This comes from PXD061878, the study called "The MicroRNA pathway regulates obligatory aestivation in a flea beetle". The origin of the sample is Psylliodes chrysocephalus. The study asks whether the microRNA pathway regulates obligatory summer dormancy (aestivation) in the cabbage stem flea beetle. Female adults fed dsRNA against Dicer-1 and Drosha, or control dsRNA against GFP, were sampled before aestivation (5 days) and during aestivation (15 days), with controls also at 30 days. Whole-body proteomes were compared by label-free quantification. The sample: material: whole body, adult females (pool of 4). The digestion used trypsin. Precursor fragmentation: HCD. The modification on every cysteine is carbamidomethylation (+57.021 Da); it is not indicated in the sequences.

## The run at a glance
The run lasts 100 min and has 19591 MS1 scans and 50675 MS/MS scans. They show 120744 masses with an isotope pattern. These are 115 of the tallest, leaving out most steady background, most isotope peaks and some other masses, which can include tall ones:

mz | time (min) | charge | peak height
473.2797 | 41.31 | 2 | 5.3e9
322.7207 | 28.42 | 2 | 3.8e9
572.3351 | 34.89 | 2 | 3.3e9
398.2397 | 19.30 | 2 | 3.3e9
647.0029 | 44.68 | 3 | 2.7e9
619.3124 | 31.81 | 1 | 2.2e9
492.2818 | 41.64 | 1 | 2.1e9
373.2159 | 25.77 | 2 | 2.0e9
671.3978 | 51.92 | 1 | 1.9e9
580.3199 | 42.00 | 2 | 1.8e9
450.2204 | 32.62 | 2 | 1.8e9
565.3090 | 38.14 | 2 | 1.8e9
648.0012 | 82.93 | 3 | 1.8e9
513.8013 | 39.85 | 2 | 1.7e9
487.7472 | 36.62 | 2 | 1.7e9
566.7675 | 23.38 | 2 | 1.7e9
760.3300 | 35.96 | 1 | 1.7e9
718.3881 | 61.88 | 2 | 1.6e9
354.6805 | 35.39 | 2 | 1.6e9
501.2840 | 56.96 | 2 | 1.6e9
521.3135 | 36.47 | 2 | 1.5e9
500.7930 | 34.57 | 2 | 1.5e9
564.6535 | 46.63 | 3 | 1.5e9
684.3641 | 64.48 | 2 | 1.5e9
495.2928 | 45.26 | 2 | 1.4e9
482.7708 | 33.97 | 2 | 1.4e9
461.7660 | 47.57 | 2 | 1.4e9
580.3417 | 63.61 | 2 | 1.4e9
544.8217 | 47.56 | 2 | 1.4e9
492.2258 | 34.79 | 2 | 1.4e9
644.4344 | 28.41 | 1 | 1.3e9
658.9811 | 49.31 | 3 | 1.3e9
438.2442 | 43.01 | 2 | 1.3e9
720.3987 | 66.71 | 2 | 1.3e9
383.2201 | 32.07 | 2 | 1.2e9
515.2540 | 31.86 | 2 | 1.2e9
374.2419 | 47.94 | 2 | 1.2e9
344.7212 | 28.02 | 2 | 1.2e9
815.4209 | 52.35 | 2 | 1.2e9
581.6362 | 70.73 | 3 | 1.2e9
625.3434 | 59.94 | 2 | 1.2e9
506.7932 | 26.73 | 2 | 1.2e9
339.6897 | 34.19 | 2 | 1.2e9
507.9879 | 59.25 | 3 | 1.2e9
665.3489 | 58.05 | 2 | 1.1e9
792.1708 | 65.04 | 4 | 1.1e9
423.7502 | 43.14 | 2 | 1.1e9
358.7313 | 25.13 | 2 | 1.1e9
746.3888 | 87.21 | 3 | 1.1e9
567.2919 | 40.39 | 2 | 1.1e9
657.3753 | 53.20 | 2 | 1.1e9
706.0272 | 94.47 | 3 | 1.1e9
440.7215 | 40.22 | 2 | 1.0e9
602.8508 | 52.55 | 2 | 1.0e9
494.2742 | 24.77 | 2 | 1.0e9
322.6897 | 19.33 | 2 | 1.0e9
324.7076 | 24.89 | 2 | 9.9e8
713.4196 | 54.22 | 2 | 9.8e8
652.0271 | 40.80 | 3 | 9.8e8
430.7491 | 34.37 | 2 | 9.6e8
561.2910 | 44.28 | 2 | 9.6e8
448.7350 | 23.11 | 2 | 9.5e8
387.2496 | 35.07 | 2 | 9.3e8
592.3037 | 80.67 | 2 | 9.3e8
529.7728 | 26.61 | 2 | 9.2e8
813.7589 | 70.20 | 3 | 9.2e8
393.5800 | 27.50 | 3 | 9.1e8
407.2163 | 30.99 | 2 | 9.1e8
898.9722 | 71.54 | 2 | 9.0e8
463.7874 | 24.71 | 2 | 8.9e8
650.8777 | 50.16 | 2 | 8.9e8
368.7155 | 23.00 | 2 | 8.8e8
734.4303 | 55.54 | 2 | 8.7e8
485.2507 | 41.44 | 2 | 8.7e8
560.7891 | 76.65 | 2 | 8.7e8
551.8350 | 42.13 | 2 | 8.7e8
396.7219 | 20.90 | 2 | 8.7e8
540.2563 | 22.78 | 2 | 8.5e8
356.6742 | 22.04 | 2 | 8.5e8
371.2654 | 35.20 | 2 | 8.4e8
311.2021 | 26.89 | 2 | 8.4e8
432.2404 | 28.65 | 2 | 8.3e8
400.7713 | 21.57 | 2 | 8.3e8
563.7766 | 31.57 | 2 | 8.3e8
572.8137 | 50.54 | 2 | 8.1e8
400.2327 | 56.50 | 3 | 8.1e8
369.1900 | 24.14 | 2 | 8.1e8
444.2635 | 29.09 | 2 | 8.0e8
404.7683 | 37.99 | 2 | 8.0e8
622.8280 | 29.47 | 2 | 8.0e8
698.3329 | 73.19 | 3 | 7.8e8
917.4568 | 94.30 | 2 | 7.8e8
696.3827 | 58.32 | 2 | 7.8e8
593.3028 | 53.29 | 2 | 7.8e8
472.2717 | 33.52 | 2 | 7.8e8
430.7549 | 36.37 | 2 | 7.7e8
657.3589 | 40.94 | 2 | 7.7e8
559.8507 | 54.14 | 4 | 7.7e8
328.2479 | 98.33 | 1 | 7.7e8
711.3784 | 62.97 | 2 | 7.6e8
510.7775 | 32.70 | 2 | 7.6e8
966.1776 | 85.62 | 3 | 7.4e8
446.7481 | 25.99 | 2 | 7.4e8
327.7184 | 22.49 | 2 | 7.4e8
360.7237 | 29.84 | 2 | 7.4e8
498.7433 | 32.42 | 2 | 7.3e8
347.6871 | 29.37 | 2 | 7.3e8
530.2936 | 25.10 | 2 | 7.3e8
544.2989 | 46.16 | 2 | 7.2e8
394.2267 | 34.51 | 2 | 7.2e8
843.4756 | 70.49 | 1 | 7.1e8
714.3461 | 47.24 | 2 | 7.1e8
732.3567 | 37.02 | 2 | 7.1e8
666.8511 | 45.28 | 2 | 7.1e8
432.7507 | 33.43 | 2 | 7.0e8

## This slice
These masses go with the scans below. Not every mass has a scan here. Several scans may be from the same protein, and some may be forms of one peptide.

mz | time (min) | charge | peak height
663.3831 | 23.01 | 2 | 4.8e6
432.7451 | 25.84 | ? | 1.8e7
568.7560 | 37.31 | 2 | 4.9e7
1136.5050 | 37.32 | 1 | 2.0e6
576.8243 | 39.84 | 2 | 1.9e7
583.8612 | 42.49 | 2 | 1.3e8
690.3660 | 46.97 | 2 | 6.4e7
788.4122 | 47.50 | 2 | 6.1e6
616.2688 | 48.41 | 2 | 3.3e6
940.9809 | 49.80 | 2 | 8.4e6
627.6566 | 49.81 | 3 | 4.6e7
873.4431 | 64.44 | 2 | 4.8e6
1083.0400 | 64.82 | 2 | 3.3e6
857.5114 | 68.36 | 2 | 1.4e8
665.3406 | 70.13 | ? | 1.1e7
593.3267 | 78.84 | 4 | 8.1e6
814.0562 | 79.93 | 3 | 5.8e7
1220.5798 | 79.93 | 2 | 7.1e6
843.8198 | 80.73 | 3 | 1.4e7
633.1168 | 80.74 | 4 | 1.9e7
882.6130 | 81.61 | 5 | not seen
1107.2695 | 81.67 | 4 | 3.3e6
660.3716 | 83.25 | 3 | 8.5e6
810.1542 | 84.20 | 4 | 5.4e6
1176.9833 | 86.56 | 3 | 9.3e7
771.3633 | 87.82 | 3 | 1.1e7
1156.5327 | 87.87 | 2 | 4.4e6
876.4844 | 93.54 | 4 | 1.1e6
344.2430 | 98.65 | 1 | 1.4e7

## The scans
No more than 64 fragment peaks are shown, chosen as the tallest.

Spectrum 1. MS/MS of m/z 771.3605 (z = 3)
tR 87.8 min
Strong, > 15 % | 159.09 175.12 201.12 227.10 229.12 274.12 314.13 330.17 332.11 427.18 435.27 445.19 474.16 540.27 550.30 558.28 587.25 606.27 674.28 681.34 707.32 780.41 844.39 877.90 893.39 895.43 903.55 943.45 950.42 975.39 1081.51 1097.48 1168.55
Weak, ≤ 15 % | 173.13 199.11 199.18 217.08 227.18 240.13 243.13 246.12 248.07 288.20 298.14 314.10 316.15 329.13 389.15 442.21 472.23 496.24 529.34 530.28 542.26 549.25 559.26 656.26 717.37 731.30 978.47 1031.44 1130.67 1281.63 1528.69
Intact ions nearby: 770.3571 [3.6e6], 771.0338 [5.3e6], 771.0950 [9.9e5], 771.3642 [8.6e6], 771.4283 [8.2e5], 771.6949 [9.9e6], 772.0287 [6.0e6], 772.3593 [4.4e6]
First choice: LDSELPESCISWDVMDFLR 99%
Fragment matches: 159.09 imm(W), 175.12 y1, 199.11 internal PE-CO, 201.12 a2, 217.08 internal SE, 227.10 internal PE, 229.12 b2, 243.13 internal EL, 246.12 internal CI-CO, 248.07 internal SC, 274.12 internal CI, 288.20 y2, 298.14 b3-H2O, 314.10 internal DSE-H2O, 314.13 internal PES, 316.15 b3, 330.17 internal SEL, 332.11 internal DSE, 389.15 internal SWD, 427.18 b4-H2O, 435.27 y3, 445.19 b4, 474.16 internal PESC, 530.28 a5, 540.27 b5-H2O, 550.30 y4, 558.28 b5, 587.25 internal PESCI, 674.28 internal PESCIS, 681.34 y5, 780.41 y6, 877.90 y14²⁺, 895.43 y7, 1031.44 b9, 1081.51 y8, 1168.55 y9, 1281.63 y10, 1528.69 y12

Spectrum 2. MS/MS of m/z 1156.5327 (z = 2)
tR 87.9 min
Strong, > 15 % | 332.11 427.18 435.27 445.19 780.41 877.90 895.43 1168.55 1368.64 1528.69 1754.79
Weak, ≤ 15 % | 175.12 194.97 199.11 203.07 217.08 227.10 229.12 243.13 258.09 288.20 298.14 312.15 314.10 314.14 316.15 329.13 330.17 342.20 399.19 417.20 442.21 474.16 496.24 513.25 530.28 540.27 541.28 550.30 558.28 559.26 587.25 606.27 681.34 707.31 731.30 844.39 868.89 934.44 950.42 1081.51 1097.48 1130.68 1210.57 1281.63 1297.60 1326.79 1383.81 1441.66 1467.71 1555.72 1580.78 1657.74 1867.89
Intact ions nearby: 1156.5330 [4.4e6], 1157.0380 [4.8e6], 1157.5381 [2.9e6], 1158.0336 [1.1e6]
Same neutral mass as scan 1, at another charge and at about the same time. The peaks in common include that scan's y5, y6, y7, y8, y9, y10, y12 and y14²⁺.
First choice: LDSELPESCISWDVMDFLR 99%
Fragment matches: 175.12 y1, 199.11 internal PE-CO, 203.07 internal DS, 217.08 internal SE, 227.10 internal PE, 229.12 b2, 243.13 internal EL, 288.20 y2, 298.14 b3-H2O, 312.15 internal SEL-H2O, 314.10 internal DSE-H2O, 314.14 internal PES, 316.15 b3, 330.17 internal SEL, 332.11 internal DSE, 417.20 a4, 427.18 b4-H2O, 435.27 y3, 445.19 b4, 474.16 internal PESC, 530.28 a5, 540.27 b5-H2O, 550.30 y4, 558.28 b5, 587.25 internal PESCI, 681.34 y5, 780.41 y6, 868.89 y14-H2O²⁺, 877.90 y14²⁺, 895.43 y7, 934.44 y15²⁺, 1081.51 y8, 1168.55 y9, 1281.63 y10, 1441.66 y11, 1528.69 y12, 1657.74 y13, 1754.79 y14
Looks chimeric with: LSDSPCALVASLFGWTGNMER/2 at m/z 1156.04, with 606.27 y5, 707.31 y6, 731.30 b7, 844.39 b8, 950.42 y8, 1097.48 y9, 1210.57 y10, 1297.60 y11, 1368.64 y12, 1467.71 y13, 1580.78 y14

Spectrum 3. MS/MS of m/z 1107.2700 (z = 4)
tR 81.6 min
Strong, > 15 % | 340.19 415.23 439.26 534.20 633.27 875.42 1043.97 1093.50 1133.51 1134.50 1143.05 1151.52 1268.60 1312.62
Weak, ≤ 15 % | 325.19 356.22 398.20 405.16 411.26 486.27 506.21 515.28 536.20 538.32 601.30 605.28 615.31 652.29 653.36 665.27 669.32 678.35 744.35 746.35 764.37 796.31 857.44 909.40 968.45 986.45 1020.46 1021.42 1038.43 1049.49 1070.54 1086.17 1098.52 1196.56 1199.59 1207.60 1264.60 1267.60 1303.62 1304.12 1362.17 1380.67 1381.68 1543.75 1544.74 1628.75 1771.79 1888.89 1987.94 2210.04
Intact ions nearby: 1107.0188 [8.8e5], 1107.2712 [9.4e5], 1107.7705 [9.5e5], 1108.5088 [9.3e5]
First choice: EILMNYCNIP[Oxidation]CFEVPELVVDAEDANTYHNVIEEAPGNK via the M+3 peak 90%
Fragment matches: 340.19 internal PEL, 356.22 b3, 398.20 y4-NH3, 415.23 y4, 439.26 internal VPEL, 486.27 y5, 538.32 internal PELVV, 601.30 b5, 615.31 y6, 744.35 y7, 746.35 b6-H2O, 764.37 b6, 857.44 y8, 875.42 y24³⁺, 986.45 y18²⁺, 1021.42 b8-NH3, 1038.43 b8, 1043.97 y19²⁺, 1070.54 y10, 1093.50 y20²⁺, 1133.51 b9-H2O, 1134.50 b9-NH3, 1143.05 y21²⁺, 1151.52 b9, 1199.59 y22²⁺, 1207.60 y11, 1303.62 y24-H2O²⁺, 1304.12 y24-NH3²⁺, 1312.62 y24²⁺, 1362.17 y25²⁺

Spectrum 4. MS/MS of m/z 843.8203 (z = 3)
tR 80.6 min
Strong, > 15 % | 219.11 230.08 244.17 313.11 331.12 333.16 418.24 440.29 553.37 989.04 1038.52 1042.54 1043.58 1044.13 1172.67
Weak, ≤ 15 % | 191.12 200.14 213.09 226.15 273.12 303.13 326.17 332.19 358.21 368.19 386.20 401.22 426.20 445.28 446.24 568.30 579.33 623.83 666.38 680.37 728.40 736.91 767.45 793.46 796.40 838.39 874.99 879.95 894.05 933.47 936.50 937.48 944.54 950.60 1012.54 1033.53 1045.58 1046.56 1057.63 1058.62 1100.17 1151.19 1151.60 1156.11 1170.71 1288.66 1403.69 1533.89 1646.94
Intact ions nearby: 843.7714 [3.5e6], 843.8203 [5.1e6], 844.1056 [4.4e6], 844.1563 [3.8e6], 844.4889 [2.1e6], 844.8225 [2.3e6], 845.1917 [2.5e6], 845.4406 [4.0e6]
First choice: DNTIGELLRPHLIIYLDIPVPK 99%
Fragment matches: 226.15 y2-H2O, 230.08 b2, 244.17 y2, 303.13 a3, 313.11 b3-H2O, 326.17 internal DIP, 331.12 b3, 386.20 internal NTIG, 426.20 b4-H2O, 440.29 y4, 553.37 y5, 623.83 b11²⁺, 680.37 b12²⁺, 728.40 b13-NH3²⁺, 736.91 b13²⁺, 793.46 b14²⁺, 874.99 b15²⁺, 894.05 y15²⁺, 944.54 y8, 950.60 y16²⁺, 989.04 b17²⁺, 1012.54 b9, 1045.58 b18²⁺, 1057.63 y9, 1100.17 y19²⁺, 1170.71 y10

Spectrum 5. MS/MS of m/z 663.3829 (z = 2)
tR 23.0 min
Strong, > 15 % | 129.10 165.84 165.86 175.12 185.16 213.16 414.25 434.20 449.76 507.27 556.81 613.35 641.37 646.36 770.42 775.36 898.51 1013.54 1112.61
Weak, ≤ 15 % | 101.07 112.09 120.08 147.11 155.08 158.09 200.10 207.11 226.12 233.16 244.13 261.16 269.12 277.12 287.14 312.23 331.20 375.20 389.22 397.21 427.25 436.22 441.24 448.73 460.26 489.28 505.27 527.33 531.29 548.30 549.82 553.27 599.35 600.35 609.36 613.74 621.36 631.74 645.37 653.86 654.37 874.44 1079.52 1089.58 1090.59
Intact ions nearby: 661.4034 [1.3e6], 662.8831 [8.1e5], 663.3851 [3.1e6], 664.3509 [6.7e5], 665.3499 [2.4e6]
First choice: VLVDKENLPAAR via the M+1 peak 99%
Fragment matches: 112.09 imm(R-NH3), 158.09 y1-NH3, 175.12 y1, 185.16 a2, 213.16 b2, 244.13 internal DK, 312.23 b3, 414.25 y4, 427.25 b4, 441.24 y8-NH3²⁺, 449.76 y8²⁺, 507.27 y9²⁺, 527.33 y5, 556.81 y10²⁺, 613.35 y11²⁺, 641.37 y6, 654.37 parent-NH3²⁺, 770.42 y7, 898.51 y8, 1013.54 y9, 1112.61 y10

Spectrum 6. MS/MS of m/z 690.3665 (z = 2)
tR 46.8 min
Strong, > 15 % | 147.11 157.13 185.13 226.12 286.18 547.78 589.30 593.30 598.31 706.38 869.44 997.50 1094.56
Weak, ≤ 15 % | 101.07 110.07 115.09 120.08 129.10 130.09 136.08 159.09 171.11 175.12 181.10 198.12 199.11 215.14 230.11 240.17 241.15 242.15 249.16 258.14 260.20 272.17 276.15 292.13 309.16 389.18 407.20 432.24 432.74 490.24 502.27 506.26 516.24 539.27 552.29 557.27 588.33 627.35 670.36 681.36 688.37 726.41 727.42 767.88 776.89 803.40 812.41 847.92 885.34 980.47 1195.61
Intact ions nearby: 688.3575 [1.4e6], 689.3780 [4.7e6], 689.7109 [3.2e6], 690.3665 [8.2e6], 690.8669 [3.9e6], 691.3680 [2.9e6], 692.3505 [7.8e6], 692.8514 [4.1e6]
First choice: ALTPQYLSVMEK 99%
Fragment matches: 101.07 imm(Q), 129.10 y1-H2O, 130.09 y1-NH3, 136.08 imm(Y), 147.11 y1, 157.13 a2, 171.11 internal TP-CO, 181.10 internal TP-H2O, 185.13 b2, 198.12 internal PQ-CO, 199.11 internal TP, 215.14 internal LT, 226.12 internal PQ, 258.14 y2-H2O, 276.15 y2, 286.18 b3, 292.13 internal QY, 389.18 y3-H2O, 407.20 y3, 490.24 y8-H2O²⁺, 502.27 internal PQYL, 506.26 y4, 539.27 y9-NH3²⁺, 547.78 y9²⁺, 589.30 y10-H2O²⁺, 593.30 y5, 598.31 y10²⁺, 681.36 parent-H2O²⁺, 688.37 y6-H2O, 706.38 y6, 869.44 y7, 980.47 y8-NH3, 997.50 y8, 1094.56 y9, 1195.61 y10

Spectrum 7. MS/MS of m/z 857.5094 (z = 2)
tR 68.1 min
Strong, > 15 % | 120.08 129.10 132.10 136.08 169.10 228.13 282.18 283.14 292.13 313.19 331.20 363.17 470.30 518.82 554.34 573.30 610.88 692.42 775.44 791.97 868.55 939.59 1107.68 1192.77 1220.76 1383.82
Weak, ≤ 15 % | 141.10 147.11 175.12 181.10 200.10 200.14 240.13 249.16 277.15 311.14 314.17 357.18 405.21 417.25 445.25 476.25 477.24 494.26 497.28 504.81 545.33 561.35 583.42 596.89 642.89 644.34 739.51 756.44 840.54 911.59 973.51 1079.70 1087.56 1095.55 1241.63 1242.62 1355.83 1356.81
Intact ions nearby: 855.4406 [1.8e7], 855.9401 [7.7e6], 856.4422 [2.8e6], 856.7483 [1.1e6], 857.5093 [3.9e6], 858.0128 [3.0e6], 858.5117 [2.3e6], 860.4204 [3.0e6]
First choice: unidentified

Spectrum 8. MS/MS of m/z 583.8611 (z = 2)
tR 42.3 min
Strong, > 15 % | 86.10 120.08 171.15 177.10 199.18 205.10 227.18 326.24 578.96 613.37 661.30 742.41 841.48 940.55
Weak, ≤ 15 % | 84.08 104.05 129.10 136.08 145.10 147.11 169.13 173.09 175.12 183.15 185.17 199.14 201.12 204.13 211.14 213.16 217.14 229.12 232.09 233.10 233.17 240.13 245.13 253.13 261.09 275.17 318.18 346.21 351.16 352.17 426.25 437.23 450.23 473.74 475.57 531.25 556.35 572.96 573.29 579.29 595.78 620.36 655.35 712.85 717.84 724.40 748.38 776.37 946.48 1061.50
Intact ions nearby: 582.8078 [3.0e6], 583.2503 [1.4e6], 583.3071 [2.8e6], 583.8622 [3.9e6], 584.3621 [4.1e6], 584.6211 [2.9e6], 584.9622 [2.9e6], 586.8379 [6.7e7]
First choice: IIVVEGPLAAGK 99%
Fragment matches: 84.08 imm(K-NH3), 86.10 imm(L/I), 129.10 y1-H2O, 147.11 y1, 171.15 internal VV-CO, 183.15 internal PL-CO, 185.17 internal IV-CO, 199.14 internal VV, 199.18 a2, 201.12 internal VE-CO, 204.13 y2, 211.14 internal PL, 213.16 internal IV, 227.18 b2, 229.12 internal VE, 275.17 y3, 326.24 b3, 346.21 y4, 556.35 y6, 613.37 y7, 724.40 y8-H2O, 742.41 y8, 841.48 y9, 940.55 y10
Looks chimeric with: GFILMEDGISCRPEK/3 at m/z 584.62, with 205.10 b2, 318.18 b3, 776.37 y6, 946.48 y8, 1061.50 y9

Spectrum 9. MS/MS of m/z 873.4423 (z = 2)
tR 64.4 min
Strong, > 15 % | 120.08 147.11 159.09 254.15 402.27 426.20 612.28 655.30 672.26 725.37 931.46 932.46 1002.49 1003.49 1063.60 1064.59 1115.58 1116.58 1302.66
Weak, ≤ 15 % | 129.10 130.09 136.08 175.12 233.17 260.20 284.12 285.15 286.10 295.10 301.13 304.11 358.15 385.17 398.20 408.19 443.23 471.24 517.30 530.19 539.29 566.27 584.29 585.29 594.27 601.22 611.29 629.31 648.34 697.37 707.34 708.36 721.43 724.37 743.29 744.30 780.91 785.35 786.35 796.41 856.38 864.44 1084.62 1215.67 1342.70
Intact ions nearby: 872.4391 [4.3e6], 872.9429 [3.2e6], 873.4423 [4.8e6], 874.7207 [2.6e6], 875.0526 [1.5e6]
First choice: SDTVEESYITNFVIK via the M+1 peak 80%
Fragment matches: 120.08 imm(F), 129.10 y1-H2O, 130.09 y1-NH3, 136.08 imm(Y), 147.11 y1, 260.20 y2, 286.10 b3-H2O, 304.11 b3, 385.17 b4-H2O, 721.43 y6, 864.44 parent-NH3²⁺, 1084.62 y9, 1342.70 y11

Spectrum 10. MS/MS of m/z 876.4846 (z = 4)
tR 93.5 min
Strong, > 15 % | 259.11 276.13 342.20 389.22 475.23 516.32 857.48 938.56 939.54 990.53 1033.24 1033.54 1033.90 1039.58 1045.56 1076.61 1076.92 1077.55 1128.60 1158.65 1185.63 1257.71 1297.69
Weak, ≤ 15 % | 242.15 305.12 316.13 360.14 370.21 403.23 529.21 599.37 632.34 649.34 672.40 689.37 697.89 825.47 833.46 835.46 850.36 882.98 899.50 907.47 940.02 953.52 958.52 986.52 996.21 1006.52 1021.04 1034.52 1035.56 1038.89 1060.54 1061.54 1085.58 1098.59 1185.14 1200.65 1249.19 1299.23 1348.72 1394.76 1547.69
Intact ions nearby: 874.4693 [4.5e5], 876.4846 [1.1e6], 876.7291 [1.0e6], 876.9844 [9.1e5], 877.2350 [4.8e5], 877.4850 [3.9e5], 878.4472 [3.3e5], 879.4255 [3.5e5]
First choice: FQLQQYVVKLSQYIDALAHVLSTGQGVILDR 99%
Fragment matches: 242.15 internal QL, 259.11 b2-NH3, 276.13 b2, 342.20 internal ILD, 370.21 internal QLQ, 389.22 b3, 403.23 y3, 516.32 y4, 672.40 y6, 689.37 y13-NH3²⁺, 697.89 y13²⁺, 825.47 y16²⁺, 857.48 y8, 882.98 y17²⁺, 907.47 b7, 939.54 y18²⁺, 953.52 y26³⁺, 958.52 y9, 996.21 y27³⁺, 1006.52 b8, 1021.04 y19²⁺, 1038.89 y28³⁺, 1045.56 y10, 1076.61 y29³⁺, 1128.60 y21²⁺, 1158.65 y11, 1185.14 y22²⁺, 1249.19 y23²⁺, 1257.71 y12, 1394.76 y13

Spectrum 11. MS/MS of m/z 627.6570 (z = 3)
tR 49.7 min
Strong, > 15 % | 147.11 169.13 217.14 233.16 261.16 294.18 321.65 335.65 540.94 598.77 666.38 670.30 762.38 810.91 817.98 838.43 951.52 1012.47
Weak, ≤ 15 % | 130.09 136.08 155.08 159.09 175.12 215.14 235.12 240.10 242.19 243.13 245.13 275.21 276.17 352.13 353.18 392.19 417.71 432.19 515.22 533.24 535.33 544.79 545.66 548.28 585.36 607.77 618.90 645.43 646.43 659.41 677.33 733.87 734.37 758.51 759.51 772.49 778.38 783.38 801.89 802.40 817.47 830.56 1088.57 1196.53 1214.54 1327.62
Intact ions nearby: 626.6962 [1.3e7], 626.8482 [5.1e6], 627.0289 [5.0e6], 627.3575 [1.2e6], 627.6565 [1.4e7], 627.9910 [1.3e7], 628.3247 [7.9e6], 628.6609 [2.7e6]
First choice: FLPGYNTHLGDTGTIFK 99%
Fragment matches: 130.09 y1-NH3, 136.08 imm(Y), 147.11 y1, 155.08 internal PG, 215.14 internal TI, 233.16 a2, 261.16 b2, 276.17 y2-H2O, 294.18 y2, 432.19 internal PGYN, 533.24 internal PGYNT, 540.94 y15³⁺, 544.79 y10²⁺, 666.38 y6, 670.30 internal PGYNTH, 733.87 y13²⁺, 734.37 y13²⁺+i, 762.38 y14²⁺, 801.89 y15-H2O²⁺, 802.40 y15-NH3²⁺, 810.91 y15²⁺, 838.43 y8, 951.52 y9, 1088.57 y10

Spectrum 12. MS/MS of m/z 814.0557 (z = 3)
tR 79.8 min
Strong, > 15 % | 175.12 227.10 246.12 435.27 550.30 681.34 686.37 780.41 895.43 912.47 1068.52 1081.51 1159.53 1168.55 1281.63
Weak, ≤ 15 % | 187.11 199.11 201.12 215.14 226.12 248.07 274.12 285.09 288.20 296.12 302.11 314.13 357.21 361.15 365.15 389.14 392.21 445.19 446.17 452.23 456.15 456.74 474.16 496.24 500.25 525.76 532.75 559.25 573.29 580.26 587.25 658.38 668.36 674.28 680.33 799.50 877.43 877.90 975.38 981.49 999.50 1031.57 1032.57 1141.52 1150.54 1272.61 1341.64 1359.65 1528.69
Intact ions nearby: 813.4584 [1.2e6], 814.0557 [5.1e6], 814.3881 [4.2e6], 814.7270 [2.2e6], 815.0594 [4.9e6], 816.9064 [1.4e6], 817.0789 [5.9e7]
Compared with scan 1, the neutral mass is about 128.09 Da heavier. Recurring here: that scan's y5, y6, y7, y8, y9, y10, y12 and y14²⁺. Shifted by that mass: scan 1's b4 to 573.29 (b5 here), b5 to 686.37 (b6 here), b9 to 1159.53 (b10 here).
First choice: KLDSELPESCISWDVMDFLR 99%
Fragment matches: 175.12 y1, 199.11 internal PE-CO, 201.12 internal IS, 227.10 internal PE, 246.12 internal SW-CO, 248.07 internal SC, 274.12 internal SW, 288.20 y2, 296.12 internal PES-H2O, 302.11 internal WD, 314.13 internal PES, 357.21 b3, 361.15 internal SCI, 389.14 internal SWD, 392.21 b7²⁺, 435.27 y3, 445.19 internal LDSE, 456.74 b8²⁺, 474.16 internal PESC, 500.25 b9²⁺, 532.75 y8-NH3²⁺, 550.30 y4, 573.29 b5, 580.26 b10²⁺, 587.25 internal PESCI, 658.38 a6, 668.36 b6-H2O, 674.28 internal PESCIS, 680.33 b12²⁺, 681.34 y5, 686.37 b6, 780.41 y6, 877.90 y14²⁺, 895.43 y7, 912.47 b8, 981.49 b9-H2O, 999.50 b9, 1081.51 y8, 1141.52 b10-H2O, 1150.54 y9-H2O, 1159.53 b10, 1168.55 y9, 1272.61 b11, 1281.63 y10, 1341.64 b12-H2O, 1359.65 b12, 1528.69 y12

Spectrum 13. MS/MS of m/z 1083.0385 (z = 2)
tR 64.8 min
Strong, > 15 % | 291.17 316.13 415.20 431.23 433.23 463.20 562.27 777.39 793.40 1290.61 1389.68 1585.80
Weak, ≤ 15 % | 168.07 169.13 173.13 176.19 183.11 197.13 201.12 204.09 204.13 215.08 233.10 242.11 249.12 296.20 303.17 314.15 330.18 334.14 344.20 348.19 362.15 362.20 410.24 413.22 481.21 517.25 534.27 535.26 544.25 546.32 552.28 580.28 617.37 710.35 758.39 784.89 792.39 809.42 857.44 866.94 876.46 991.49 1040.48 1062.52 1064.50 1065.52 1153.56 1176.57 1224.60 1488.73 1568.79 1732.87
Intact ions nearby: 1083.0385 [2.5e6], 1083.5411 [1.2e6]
First choice: VTMTFPVVNNADVCAIAASGK 99%
Fragment matches: 169.13 internal PV-CO, 173.13 a2, 183.11 b2-H2O, 197.13 internal PV, 201.12 b2, 204.13 y2, 215.08 internal TM-H2O, 233.10 internal TM, 249.12 internal TF, 291.17 y3, 296.20 internal PVV, 314.15 b3-H2O, 316.13 internal TMT-H2O, 334.14 internal TMT, 344.20 y4-H2O, 362.20 y4, 410.24 internal PVVN, 415.20 b4-H2O, 481.21 internal TMTF, 546.32 y6, 552.28 a5, 562.27 b5-H2O, 580.28 b5, 758.39 b7-H2O, 777.39 y8, 784.89 y16-NH3²⁺, 793.40 y16²⁺, 866.94 y17²⁺, 876.46 y9, 991.49 y10, 1062.52 y11, 1176.57 y12, 1290.61 y13, 1389.68 y14, 1568.79 y16-NH3, 1585.80 y16

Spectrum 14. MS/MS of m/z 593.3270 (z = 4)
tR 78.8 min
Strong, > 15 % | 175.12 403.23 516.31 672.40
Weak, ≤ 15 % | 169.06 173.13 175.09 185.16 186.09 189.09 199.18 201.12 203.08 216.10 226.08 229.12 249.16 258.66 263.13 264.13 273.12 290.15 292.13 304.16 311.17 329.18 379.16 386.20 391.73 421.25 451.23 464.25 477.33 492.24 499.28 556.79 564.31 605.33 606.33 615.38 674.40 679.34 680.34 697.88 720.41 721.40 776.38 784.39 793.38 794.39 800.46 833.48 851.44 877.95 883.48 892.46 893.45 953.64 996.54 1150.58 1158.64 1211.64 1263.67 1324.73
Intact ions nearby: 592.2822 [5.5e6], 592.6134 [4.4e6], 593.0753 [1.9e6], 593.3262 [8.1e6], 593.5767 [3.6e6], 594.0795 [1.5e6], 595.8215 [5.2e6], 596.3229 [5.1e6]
First choice: LSQYIDALAHVLSTGQGVILDR via the M+1 peak 99%
Fragment matches: 173.13 a2, 175.12 y1, 186.09 internal GQ, 189.09 internal ST, 201.12 b2, 216.10 internal SQ, 229.12 internal ID, 258.66 y4²⁺, 264.13 internal QY-CO, 273.12 y2-NH3, 290.15 y2, 292.13 internal QY, 311.17 b3-H2O, 329.18 b3, 379.16 internal SQY, 386.20 y3-NH3, 391.73 y7-H2O²⁺, 403.23 y3, 421.25 internal LAHV, 499.28 y4-NH3, 516.31 y4, 556.79 b10²⁺, 605.33 b5, 606.33 b11²⁺, 615.38 y5, 672.40 y6, 800.46 y7, 877.95 b17²⁺, 1158.64 y11, 1211.64 b11, 1324.73 b12

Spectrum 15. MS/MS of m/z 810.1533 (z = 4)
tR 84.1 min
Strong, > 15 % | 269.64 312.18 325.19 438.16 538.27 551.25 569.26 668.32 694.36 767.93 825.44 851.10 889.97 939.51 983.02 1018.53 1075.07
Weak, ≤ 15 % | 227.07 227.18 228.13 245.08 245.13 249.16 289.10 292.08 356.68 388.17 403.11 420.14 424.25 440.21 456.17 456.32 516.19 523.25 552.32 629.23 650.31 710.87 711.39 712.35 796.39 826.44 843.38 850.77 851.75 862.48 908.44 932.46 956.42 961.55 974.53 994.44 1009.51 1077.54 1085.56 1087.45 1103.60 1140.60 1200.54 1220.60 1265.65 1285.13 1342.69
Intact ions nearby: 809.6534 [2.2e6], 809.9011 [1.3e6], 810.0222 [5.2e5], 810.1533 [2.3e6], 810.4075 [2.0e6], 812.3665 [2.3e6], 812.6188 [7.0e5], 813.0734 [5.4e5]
First choice: EDPNLVQCMIASVEDIRPFLVDGVPEHR via the M+2 peak 99%
Fragment matches: 227.07 b2-H2O, 228.13 internal NL, 245.08 b2, 245.13 internal PF, 269.64 y4²⁺, 289.10 internal QC, 292.08 internal CM, 312.18 y2, 325.19 internal PNL, 388.17 internal VQC, 420.14 internal QCM, 424.25 internal PNLV, 438.16 b4-H2O, 440.21 internal DPNL, 456.17 b4, 538.27 y4, 551.25 b5-H2O, 569.26 b5, 650.31 b6-H2O, 668.32 b6, 694.36 y6, 711.39 y12²⁺, 712.35 internal PNLVQC, 767.93 y13²⁺, 796.39 b7, 825.44 y14²⁺, 889.97 y15²⁺, 939.51 y16²⁺, 956.42 b8, 983.02 y17²⁺, 1009.51 y18-H2O²⁺, 1018.53 y18²⁺, 1075.07 y19²⁺, 1087.45 b9, 1140.60 y20²⁺, 1200.54 b10, 1220.60 y21²⁺, 1265.65 y11

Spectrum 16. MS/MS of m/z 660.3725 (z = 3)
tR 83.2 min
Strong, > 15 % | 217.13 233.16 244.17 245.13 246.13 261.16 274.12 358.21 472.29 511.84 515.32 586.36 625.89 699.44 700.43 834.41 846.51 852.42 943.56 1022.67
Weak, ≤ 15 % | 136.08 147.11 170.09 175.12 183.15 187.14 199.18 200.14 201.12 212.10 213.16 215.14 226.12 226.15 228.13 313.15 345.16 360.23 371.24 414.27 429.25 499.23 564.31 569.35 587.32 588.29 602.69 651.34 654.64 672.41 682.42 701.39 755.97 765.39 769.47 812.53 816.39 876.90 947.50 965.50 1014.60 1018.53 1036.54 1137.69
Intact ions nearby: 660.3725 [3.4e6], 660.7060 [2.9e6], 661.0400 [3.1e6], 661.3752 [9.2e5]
First choice: FLVGFSGGSLAPFLATGLPK 99%
Fragment matches: 147.11 y1, 201.12 internal SL, 213.16 internal LV, 217.13 internal PF-CO, 226.15 y2-H2O, 233.16 a2, 244.17 y2, 245.13 internal PF, 261.16 b2, 358.21 internal PFL, 360.23 b3, 414.27 y4, 429.25 internal LAPF, 472.29 y9²⁺, 515.32 y5, 564.31 b5, 586.36 y6, 651.34 b6, 682.42 y7-NH3, 699.44 y7, 765.39 b8, 834.41 b9-H2O, 846.51 y8, 852.42 b9, 943.56 y9, 947.50 b10-H2O, 965.50 b10, 1014.60 y10, 1018.53 b11-H2O, 1036.54 b11

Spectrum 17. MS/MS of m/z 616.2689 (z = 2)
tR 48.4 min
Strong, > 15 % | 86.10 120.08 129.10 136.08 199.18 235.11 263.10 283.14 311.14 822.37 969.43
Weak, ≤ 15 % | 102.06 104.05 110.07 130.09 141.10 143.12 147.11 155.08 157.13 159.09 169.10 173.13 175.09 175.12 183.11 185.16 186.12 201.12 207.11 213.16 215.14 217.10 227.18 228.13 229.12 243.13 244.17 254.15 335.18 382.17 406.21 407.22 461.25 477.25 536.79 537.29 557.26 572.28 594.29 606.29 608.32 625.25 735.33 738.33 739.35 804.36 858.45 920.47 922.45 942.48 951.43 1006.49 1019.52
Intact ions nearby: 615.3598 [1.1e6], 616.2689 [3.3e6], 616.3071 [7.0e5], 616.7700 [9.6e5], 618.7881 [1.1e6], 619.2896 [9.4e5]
First choice: DFFSEEAAGMK 99%
Fragment matches: 102.06 imm(E), 104.05 imm(M), 120.08 imm(F), 129.10 y1-H2O, 130.09 y1-NH3, 147.11 y1, 235.11 a2, 263.10 b2, 335.18 y3, 382.17 a3, 406.21 y4, 477.25 y5, 606.29 y6, 735.33 y7, 804.36 y8-H2O, 822.37 y8, 951.43 y9-H2O, 969.43 y9

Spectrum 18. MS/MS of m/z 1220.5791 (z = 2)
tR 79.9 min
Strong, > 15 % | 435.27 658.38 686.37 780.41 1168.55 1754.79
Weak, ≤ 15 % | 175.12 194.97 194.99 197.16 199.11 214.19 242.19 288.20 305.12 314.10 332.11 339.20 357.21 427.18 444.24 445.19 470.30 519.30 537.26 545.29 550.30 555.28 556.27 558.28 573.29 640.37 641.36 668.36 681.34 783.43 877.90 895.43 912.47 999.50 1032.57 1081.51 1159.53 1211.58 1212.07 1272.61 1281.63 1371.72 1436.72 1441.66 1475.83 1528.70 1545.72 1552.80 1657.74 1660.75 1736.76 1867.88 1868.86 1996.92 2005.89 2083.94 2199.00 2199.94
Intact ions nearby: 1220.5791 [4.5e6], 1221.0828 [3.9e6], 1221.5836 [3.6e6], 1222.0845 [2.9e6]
The same neutral mass as scan 12, in a different charge state and at about the same time. Recurring here: scan 12's y5, y6, y7, y8, y9, y10, y12 and y14²⁺.
First choice: KLDSELPESCISWDVMDFLR 99%
Fragment matches: 175.12 y1, 214.19 a2, 242.19 b2, 288.20 y2, 314.10 internal DSE-H2O, 332.11 internal DSE, 339.20 b3-H2O, 357.21 b3, 435.27 y3, 444.24 b4, 445.19 internal LDSE, 545.29 a5, 550.30 y4, 555.28 b5-H2O, 573.29 b5, 658.38 a6, 668.36 b6-H2O, 681.34 y5, 686.37 b6, 780.41 y6, 783.43 b7, 877.90 y14²⁺, 895.43 y7, 912.47 b8, 999.50 b9, 1081.51 y8, 1159.53 b10, 1168.55 y9, 1211.58 parent-H2O²⁺, 1212.07 parent-NH3²⁺, 1272.61 b11, 1281.63 y10, 1441.66 y11, 1528.70 y12, 1545.72 b13, 1657.74 y13, 1660.75 b14, 1754.79 y14, 1867.88 y15, 1996.92 y16, 2005.89 b17, 2083.94 y17

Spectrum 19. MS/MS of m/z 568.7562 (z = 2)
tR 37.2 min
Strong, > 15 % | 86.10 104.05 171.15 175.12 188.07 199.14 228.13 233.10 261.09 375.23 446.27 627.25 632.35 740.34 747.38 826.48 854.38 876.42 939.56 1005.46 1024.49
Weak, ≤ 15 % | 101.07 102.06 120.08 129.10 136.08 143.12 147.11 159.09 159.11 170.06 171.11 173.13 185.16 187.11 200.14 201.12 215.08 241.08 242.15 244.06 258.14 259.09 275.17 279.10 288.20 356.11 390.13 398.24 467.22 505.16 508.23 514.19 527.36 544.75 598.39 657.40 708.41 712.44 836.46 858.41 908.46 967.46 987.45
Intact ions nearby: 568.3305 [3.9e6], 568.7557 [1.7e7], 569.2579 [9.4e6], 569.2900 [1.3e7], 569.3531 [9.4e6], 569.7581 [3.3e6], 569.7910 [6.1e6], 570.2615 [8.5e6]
First choice: MEEDWASLR 99%
Fragment matches: 86.10 imm(L/I), 102.06 imm(E), 104.05 imm(M), 159.09 imm(W), 173.13 internal SL-CO, 175.12 y1, 201.12 internal SL, 233.10 a2, 241.08 internal EE-H2O, 259.09 internal EE, 261.09 b2, 288.20 y2, 375.23 y3, 390.13 b3, 446.27 y4, 505.16 b4, 632.35 y5, 747.38 y6, 858.41 y7-H2O, 876.42 y7, 987.45 y8-H2O, 1005.46 y8

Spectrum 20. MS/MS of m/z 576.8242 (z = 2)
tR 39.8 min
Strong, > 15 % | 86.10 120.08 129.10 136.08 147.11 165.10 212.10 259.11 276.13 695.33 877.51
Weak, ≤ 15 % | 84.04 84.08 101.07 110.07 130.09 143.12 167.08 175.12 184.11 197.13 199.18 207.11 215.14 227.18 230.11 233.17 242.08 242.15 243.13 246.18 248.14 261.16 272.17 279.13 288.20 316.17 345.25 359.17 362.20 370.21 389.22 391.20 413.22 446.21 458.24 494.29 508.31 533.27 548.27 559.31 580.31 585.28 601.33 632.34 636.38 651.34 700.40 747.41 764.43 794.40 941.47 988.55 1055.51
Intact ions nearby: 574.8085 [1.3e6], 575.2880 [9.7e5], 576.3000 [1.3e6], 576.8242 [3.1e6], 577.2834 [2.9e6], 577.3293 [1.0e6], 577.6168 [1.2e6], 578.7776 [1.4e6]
First choice: FQLQQYVVK 99%
Fragment matches: 84.04 imm(Q-NH3), 84.08 imm(K-NH3), 86.10 imm(L/I), 101.07 imm(Q), 120.08 imm(F), 129.10 y1-H2O, 130.09 y1-NH3, 136.08 imm(Y), 147.11 y1, 242.15 internal QL, 246.18 y2, 248.14 a2, 259.11 b2-NH3, 276.13 b2, 345.25 y3, 362.20 internal YVV, 370.21 internal QLQ, 389.22 b3, 391.20 internal QYV, 508.31 y4, 533.27 internal LQQY, 747.41 y6-NH3, 764.43 y6, 877.51 y7, 988.55 y8-NH3

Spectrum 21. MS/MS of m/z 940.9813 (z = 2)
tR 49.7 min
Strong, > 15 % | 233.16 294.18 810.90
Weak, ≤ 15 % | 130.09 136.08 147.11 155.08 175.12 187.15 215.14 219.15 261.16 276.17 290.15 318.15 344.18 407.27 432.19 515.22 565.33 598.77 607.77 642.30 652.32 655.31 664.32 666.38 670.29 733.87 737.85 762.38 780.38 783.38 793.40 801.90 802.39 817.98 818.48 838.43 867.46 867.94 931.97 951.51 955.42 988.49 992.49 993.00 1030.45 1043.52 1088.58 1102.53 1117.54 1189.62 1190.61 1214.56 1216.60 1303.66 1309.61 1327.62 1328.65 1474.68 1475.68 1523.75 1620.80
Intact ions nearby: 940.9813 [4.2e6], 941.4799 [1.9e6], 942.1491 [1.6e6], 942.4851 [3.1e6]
Same neutral mass as scan 11, at another charge and at about the same time. Shared peaks include that scan's y2, y6, y8, y9, y10, y13²⁺, y14²⁺ and y15²⁺.
First choice: FLPGYNTHLGDTGTIFK 99%
Fragment matches: 130.09 y1-NH3, 136.08 imm(Y), 147.11 y1, 155.08 internal PG, 187.15 internal TI-CO, 215.14 internal TI, 233.16 a2, 261.16 b2, 276.17 y2-H2O, 294.18 y2, 318.15 internal PGY, 407.27 y3, 432.19 internal PGYN, 565.33 y5, 666.38 y6, 670.29 internal PGYNTH, 733.87 y13²⁺, 737.85 b14²⁺, 762.38 y14²⁺, 793.40 b7, 801.90 y15-H2O²⁺, 802.39 y15-NH3²⁺, 810.90 y15²⁺, 838.43 y8, 867.46 y16²⁺, 931.97 parent-H2O²⁺, 951.51 y9, 1043.52 b9, 1088.58 y10, 1189.62 y11, 1303.66 y12, 1523.75 y14, 1620.80 y15

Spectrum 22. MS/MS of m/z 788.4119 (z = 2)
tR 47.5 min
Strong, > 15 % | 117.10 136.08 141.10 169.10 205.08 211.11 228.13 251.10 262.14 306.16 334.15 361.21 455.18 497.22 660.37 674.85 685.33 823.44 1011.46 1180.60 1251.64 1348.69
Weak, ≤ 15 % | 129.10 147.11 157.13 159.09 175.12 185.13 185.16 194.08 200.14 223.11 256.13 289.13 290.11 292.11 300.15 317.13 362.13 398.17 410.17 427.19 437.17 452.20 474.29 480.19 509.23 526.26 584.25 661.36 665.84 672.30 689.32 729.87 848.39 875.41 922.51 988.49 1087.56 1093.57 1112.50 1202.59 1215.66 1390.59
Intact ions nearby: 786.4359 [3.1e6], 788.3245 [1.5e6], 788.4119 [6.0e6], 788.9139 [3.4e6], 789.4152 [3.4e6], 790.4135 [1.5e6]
First choice: VQPASGNVYWIVDK 99%
Fragment matches: 129.10 y1-H2O, 136.08 imm(Y), 141.10 internal PA-CO, 147.11 y1, 159.09 imm(W), 169.10 internal PA, 200.14 a2, 211.11 b2-NH3, 228.13 b2, 256.13 internal PAS, 262.14 y2, 361.21 y3, 427.19 internal PASGN, 474.29 y4, 526.26 internal PASGNV, 660.37 y5, 665.84 y12-H2O²⁺, 674.85 y12²⁺, 729.87 y13-H2O²⁺, 823.44 y6, 922.51 y7, 1093.57 y9, 1180.60 y10, 1251.64 y11, 1348.69 y12

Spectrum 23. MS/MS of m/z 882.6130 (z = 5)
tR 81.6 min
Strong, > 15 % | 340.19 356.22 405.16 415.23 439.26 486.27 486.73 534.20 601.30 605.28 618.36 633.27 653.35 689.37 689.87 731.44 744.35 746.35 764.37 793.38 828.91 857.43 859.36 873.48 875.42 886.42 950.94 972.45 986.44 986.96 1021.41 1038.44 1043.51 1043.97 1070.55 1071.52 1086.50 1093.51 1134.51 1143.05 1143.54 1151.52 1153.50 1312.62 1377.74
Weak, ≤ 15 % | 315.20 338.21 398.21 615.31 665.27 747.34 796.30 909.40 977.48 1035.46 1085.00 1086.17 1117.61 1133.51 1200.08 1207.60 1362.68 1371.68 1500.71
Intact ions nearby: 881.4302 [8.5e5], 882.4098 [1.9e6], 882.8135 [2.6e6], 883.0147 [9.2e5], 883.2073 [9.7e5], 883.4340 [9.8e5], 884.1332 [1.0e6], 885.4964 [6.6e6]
First choice: EILMNYCNIPCFEVPELVVDAEDANTYHNVIEEAPGNK via the M+2 peak 99%
Fragment matches: 338.21 b3-H2O, 340.19 internal PEL, 356.22 b3, 398.21 y4-NH3, 405.16 internal PCF, 415.23 y4, 439.26 internal VPEL, 486.27 y5, 534.20 internal PCFE, 601.30 b5, 615.31 y6, 633.27 internal PCFEV, 653.35 internal PELVVD, 744.35 y7, 746.35 b6-H2O, 747.34 b6-NH3, 764.37 b6, 793.38 y14²⁺, 828.91 y15²⁺, 857.43 y8, 875.42 y24³⁺, 886.42 y16²⁺, 950.94 y17²⁺, 1021.41 b8-NH3, 1035.46 y19-NH3²⁺, 1038.44 b8, 1043.97 y19²⁺, 1070.55 y10, 1085.00 y20-NH3²⁺, 1086.17 y29³⁺, 1086.50 y29³⁺+i, 1093.51 y20²⁺, 1133.51 b9-H2O, 1134.51 b9-NH3, 1143.05 y21²⁺, 1143.54 y21²⁺+i, 1151.52 b9, 1207.60 y11, 1312.62 y24²⁺

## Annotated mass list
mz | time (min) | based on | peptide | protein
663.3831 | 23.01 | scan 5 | VLVDKENLPAAR via the M+1 peak | 6-phosphogluconolactonase (A0A9P0G4B4)
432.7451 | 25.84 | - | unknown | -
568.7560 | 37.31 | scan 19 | MEEDWASLR | NADH dehydrogenase [ubiquinone] 1 alpha subcomplex subunit 10, mitochondrial (A0A9P0CRQ9)
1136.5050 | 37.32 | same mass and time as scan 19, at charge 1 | MEEDWASLR | NADH dehydrogenase [ubiquinone] 1 alpha subcomplex subunit 10, mitochondrial (A0A9P0CRQ9)
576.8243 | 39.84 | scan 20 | FQLQQYVVK | NADH dehydrogenase [ubiquinone] 1 alpha subcomplex subunit 10, mitochondrial (A0A9P0CRQ9)
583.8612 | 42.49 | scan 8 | IIVVEGPLAAGK | NADH dehydrogenase [ubiquinone] 1 alpha subcomplex subunit 10, mitochondrial (A0A9P0CRQ9)
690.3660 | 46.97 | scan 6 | ALTPQYLSVMEK | NADH dehydrogenase [ubiquinone] 1 alpha subcomplex subunit 10, mitochondrial (A0A9P0CRQ9)
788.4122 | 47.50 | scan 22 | VQPASGNVYWIVDK | 6-phosphogluconolactonase (A0A9P0G4B4)
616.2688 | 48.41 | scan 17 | DFFSEEAAGMK | Uncharacterized protein (A0A9P0GHN6)
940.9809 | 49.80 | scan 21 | FLPGYNTHLGDTGTIFK | NADH dehydrogenase [ubiquinone] 1 alpha subcomplex subunit 10, mitochondrial (A0A9P0CRQ9)
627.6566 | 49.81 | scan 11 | FLPGYNTHLGDTGTIFK | NADH dehydrogenase [ubiquinone] 1 alpha subcomplex subunit 10, mitochondrial (A0A9P0CRQ9)
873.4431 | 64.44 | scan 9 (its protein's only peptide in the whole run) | SDTVEESYITNFVIK via the M+1 peak (uncertain) | Elongator complex protein 1 (A0A9P0D8C5), if the peptide is right (rests on one peptide)
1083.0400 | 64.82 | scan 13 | VTMTFPVVNNADVCAIAASGK | 6-phosphogluconolactonase (A0A9P0G4B4)
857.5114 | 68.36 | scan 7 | unknown | -
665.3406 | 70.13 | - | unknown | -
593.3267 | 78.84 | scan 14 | LSQYIDALAHVLSTGQGVILDR via the M+1 peak | NADH dehydrogenase [ubiquinone] 1 alpha subcomplex subunit 10, mitochondrial (A0A9P0CRQ9)
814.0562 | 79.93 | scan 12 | KLDSELPESCISWDVMDFLR | NADH dehydrogenase [ubiquinone] 1 alpha subcomplex subunit 10, mitochondrial (A0A9P0CRQ9)
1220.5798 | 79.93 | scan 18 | KLDSELPESCISWDVMDFLR | NADH dehydrogenase [ubiquinone] 1 alpha subcomplex subunit 10, mitochondrial (A0A9P0CRQ9)
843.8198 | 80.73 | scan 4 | DNTIGELLRPHLIIYLDIPVPK | NADH dehydrogenase [ubiquinone] 1 alpha subcomplex subunit 10, mitochondrial (A0A9P0CRQ9)
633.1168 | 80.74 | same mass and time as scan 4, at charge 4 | DNTIGELLRPHLIIYLDIPVPK | NADH dehydrogenase [ubiquinone] 1 alpha subcomplex subunit 10, mitochondrial (A0A9P0CRQ9)
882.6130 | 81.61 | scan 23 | EILMNYCNIPCFEVPELVVDAEDANTYHNVIEEAPGNK via the M+2 peak | NADH dehydrogenase [ubiquinone] 1 alpha subcomplex subunit 10, mitochondrial (A0A9P0CRQ9)
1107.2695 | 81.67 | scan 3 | EILMNYCNIP[Oxidation]CFEVPELVVDAEDANTYHNVIEEAPGNK via the M+3 peak | NADH dehydrogenase [ubiquinone] 1 alpha subcomplex subunit 10, mitochondrial (A0A9P0CRQ9)
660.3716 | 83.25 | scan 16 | FLVGFSGGSLAPFLATGLPK | 6-phosphogluconolactonase (A0A9P0G4B4)
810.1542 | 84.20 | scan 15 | EDPNLVQCMIASVEDIRPFLVDGVPEHR via the M+2 peak | Uncharacterized protein (A0A9P0GHN6)
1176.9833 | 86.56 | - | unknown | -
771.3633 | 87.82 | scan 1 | LDSELPESCISWDVMDFLR | NADH dehydrogenase [ubiquinone] 1 alpha subcomplex subunit 10, mitochondrial (A0A9P0CRQ9)
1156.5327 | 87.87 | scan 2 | LDSELPESCISWDVMDFLR | NADH dehydrogenase [ubiquinone] 1 alpha subcomplex subunit 10, mitochondrial (A0A9P0CRQ9)
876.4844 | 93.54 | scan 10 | FQLQQYVVKLSQYIDALAHVLSTGQGVILDR | NADH dehydrogenase [ubiquinone] 1 alpha subcomplex subunit 10, mitochondrial (A0A9P0CRQ9)
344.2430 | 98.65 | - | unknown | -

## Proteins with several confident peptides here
- Scans 1, 2, 3, 4, 6, 8, 10, 11, 12, 14, 18, 19, 20, 21 and 23: 11 peptides of NADH dehydrogenase [ubiquinone] 1 alpha subcomplex subunit 10, mitochondrial (PSYICH_LOCUS6308, A0A9P0CRQ9). These scans cover residues 78-89, 124-143, 153-183, 214-235, 253-264, 320-328 and 336-390 of its 407 residues.
- Scans 5, 13, 16 and 22: 4 peptides of 6-phosphogluconolactonase (PSYICH_LOCUS2358, A0A9P0G4B4). These scans cover residues 34-53, 176-196 and 205-230 of its 238 residues.
- Scans 15 and 17: 2 peptides of Uncharacterized protein (PSYICH_LOCUS10537, A0A9P0GHN6). These scans cover residues 37-64 and 75-85 of its 248 residues.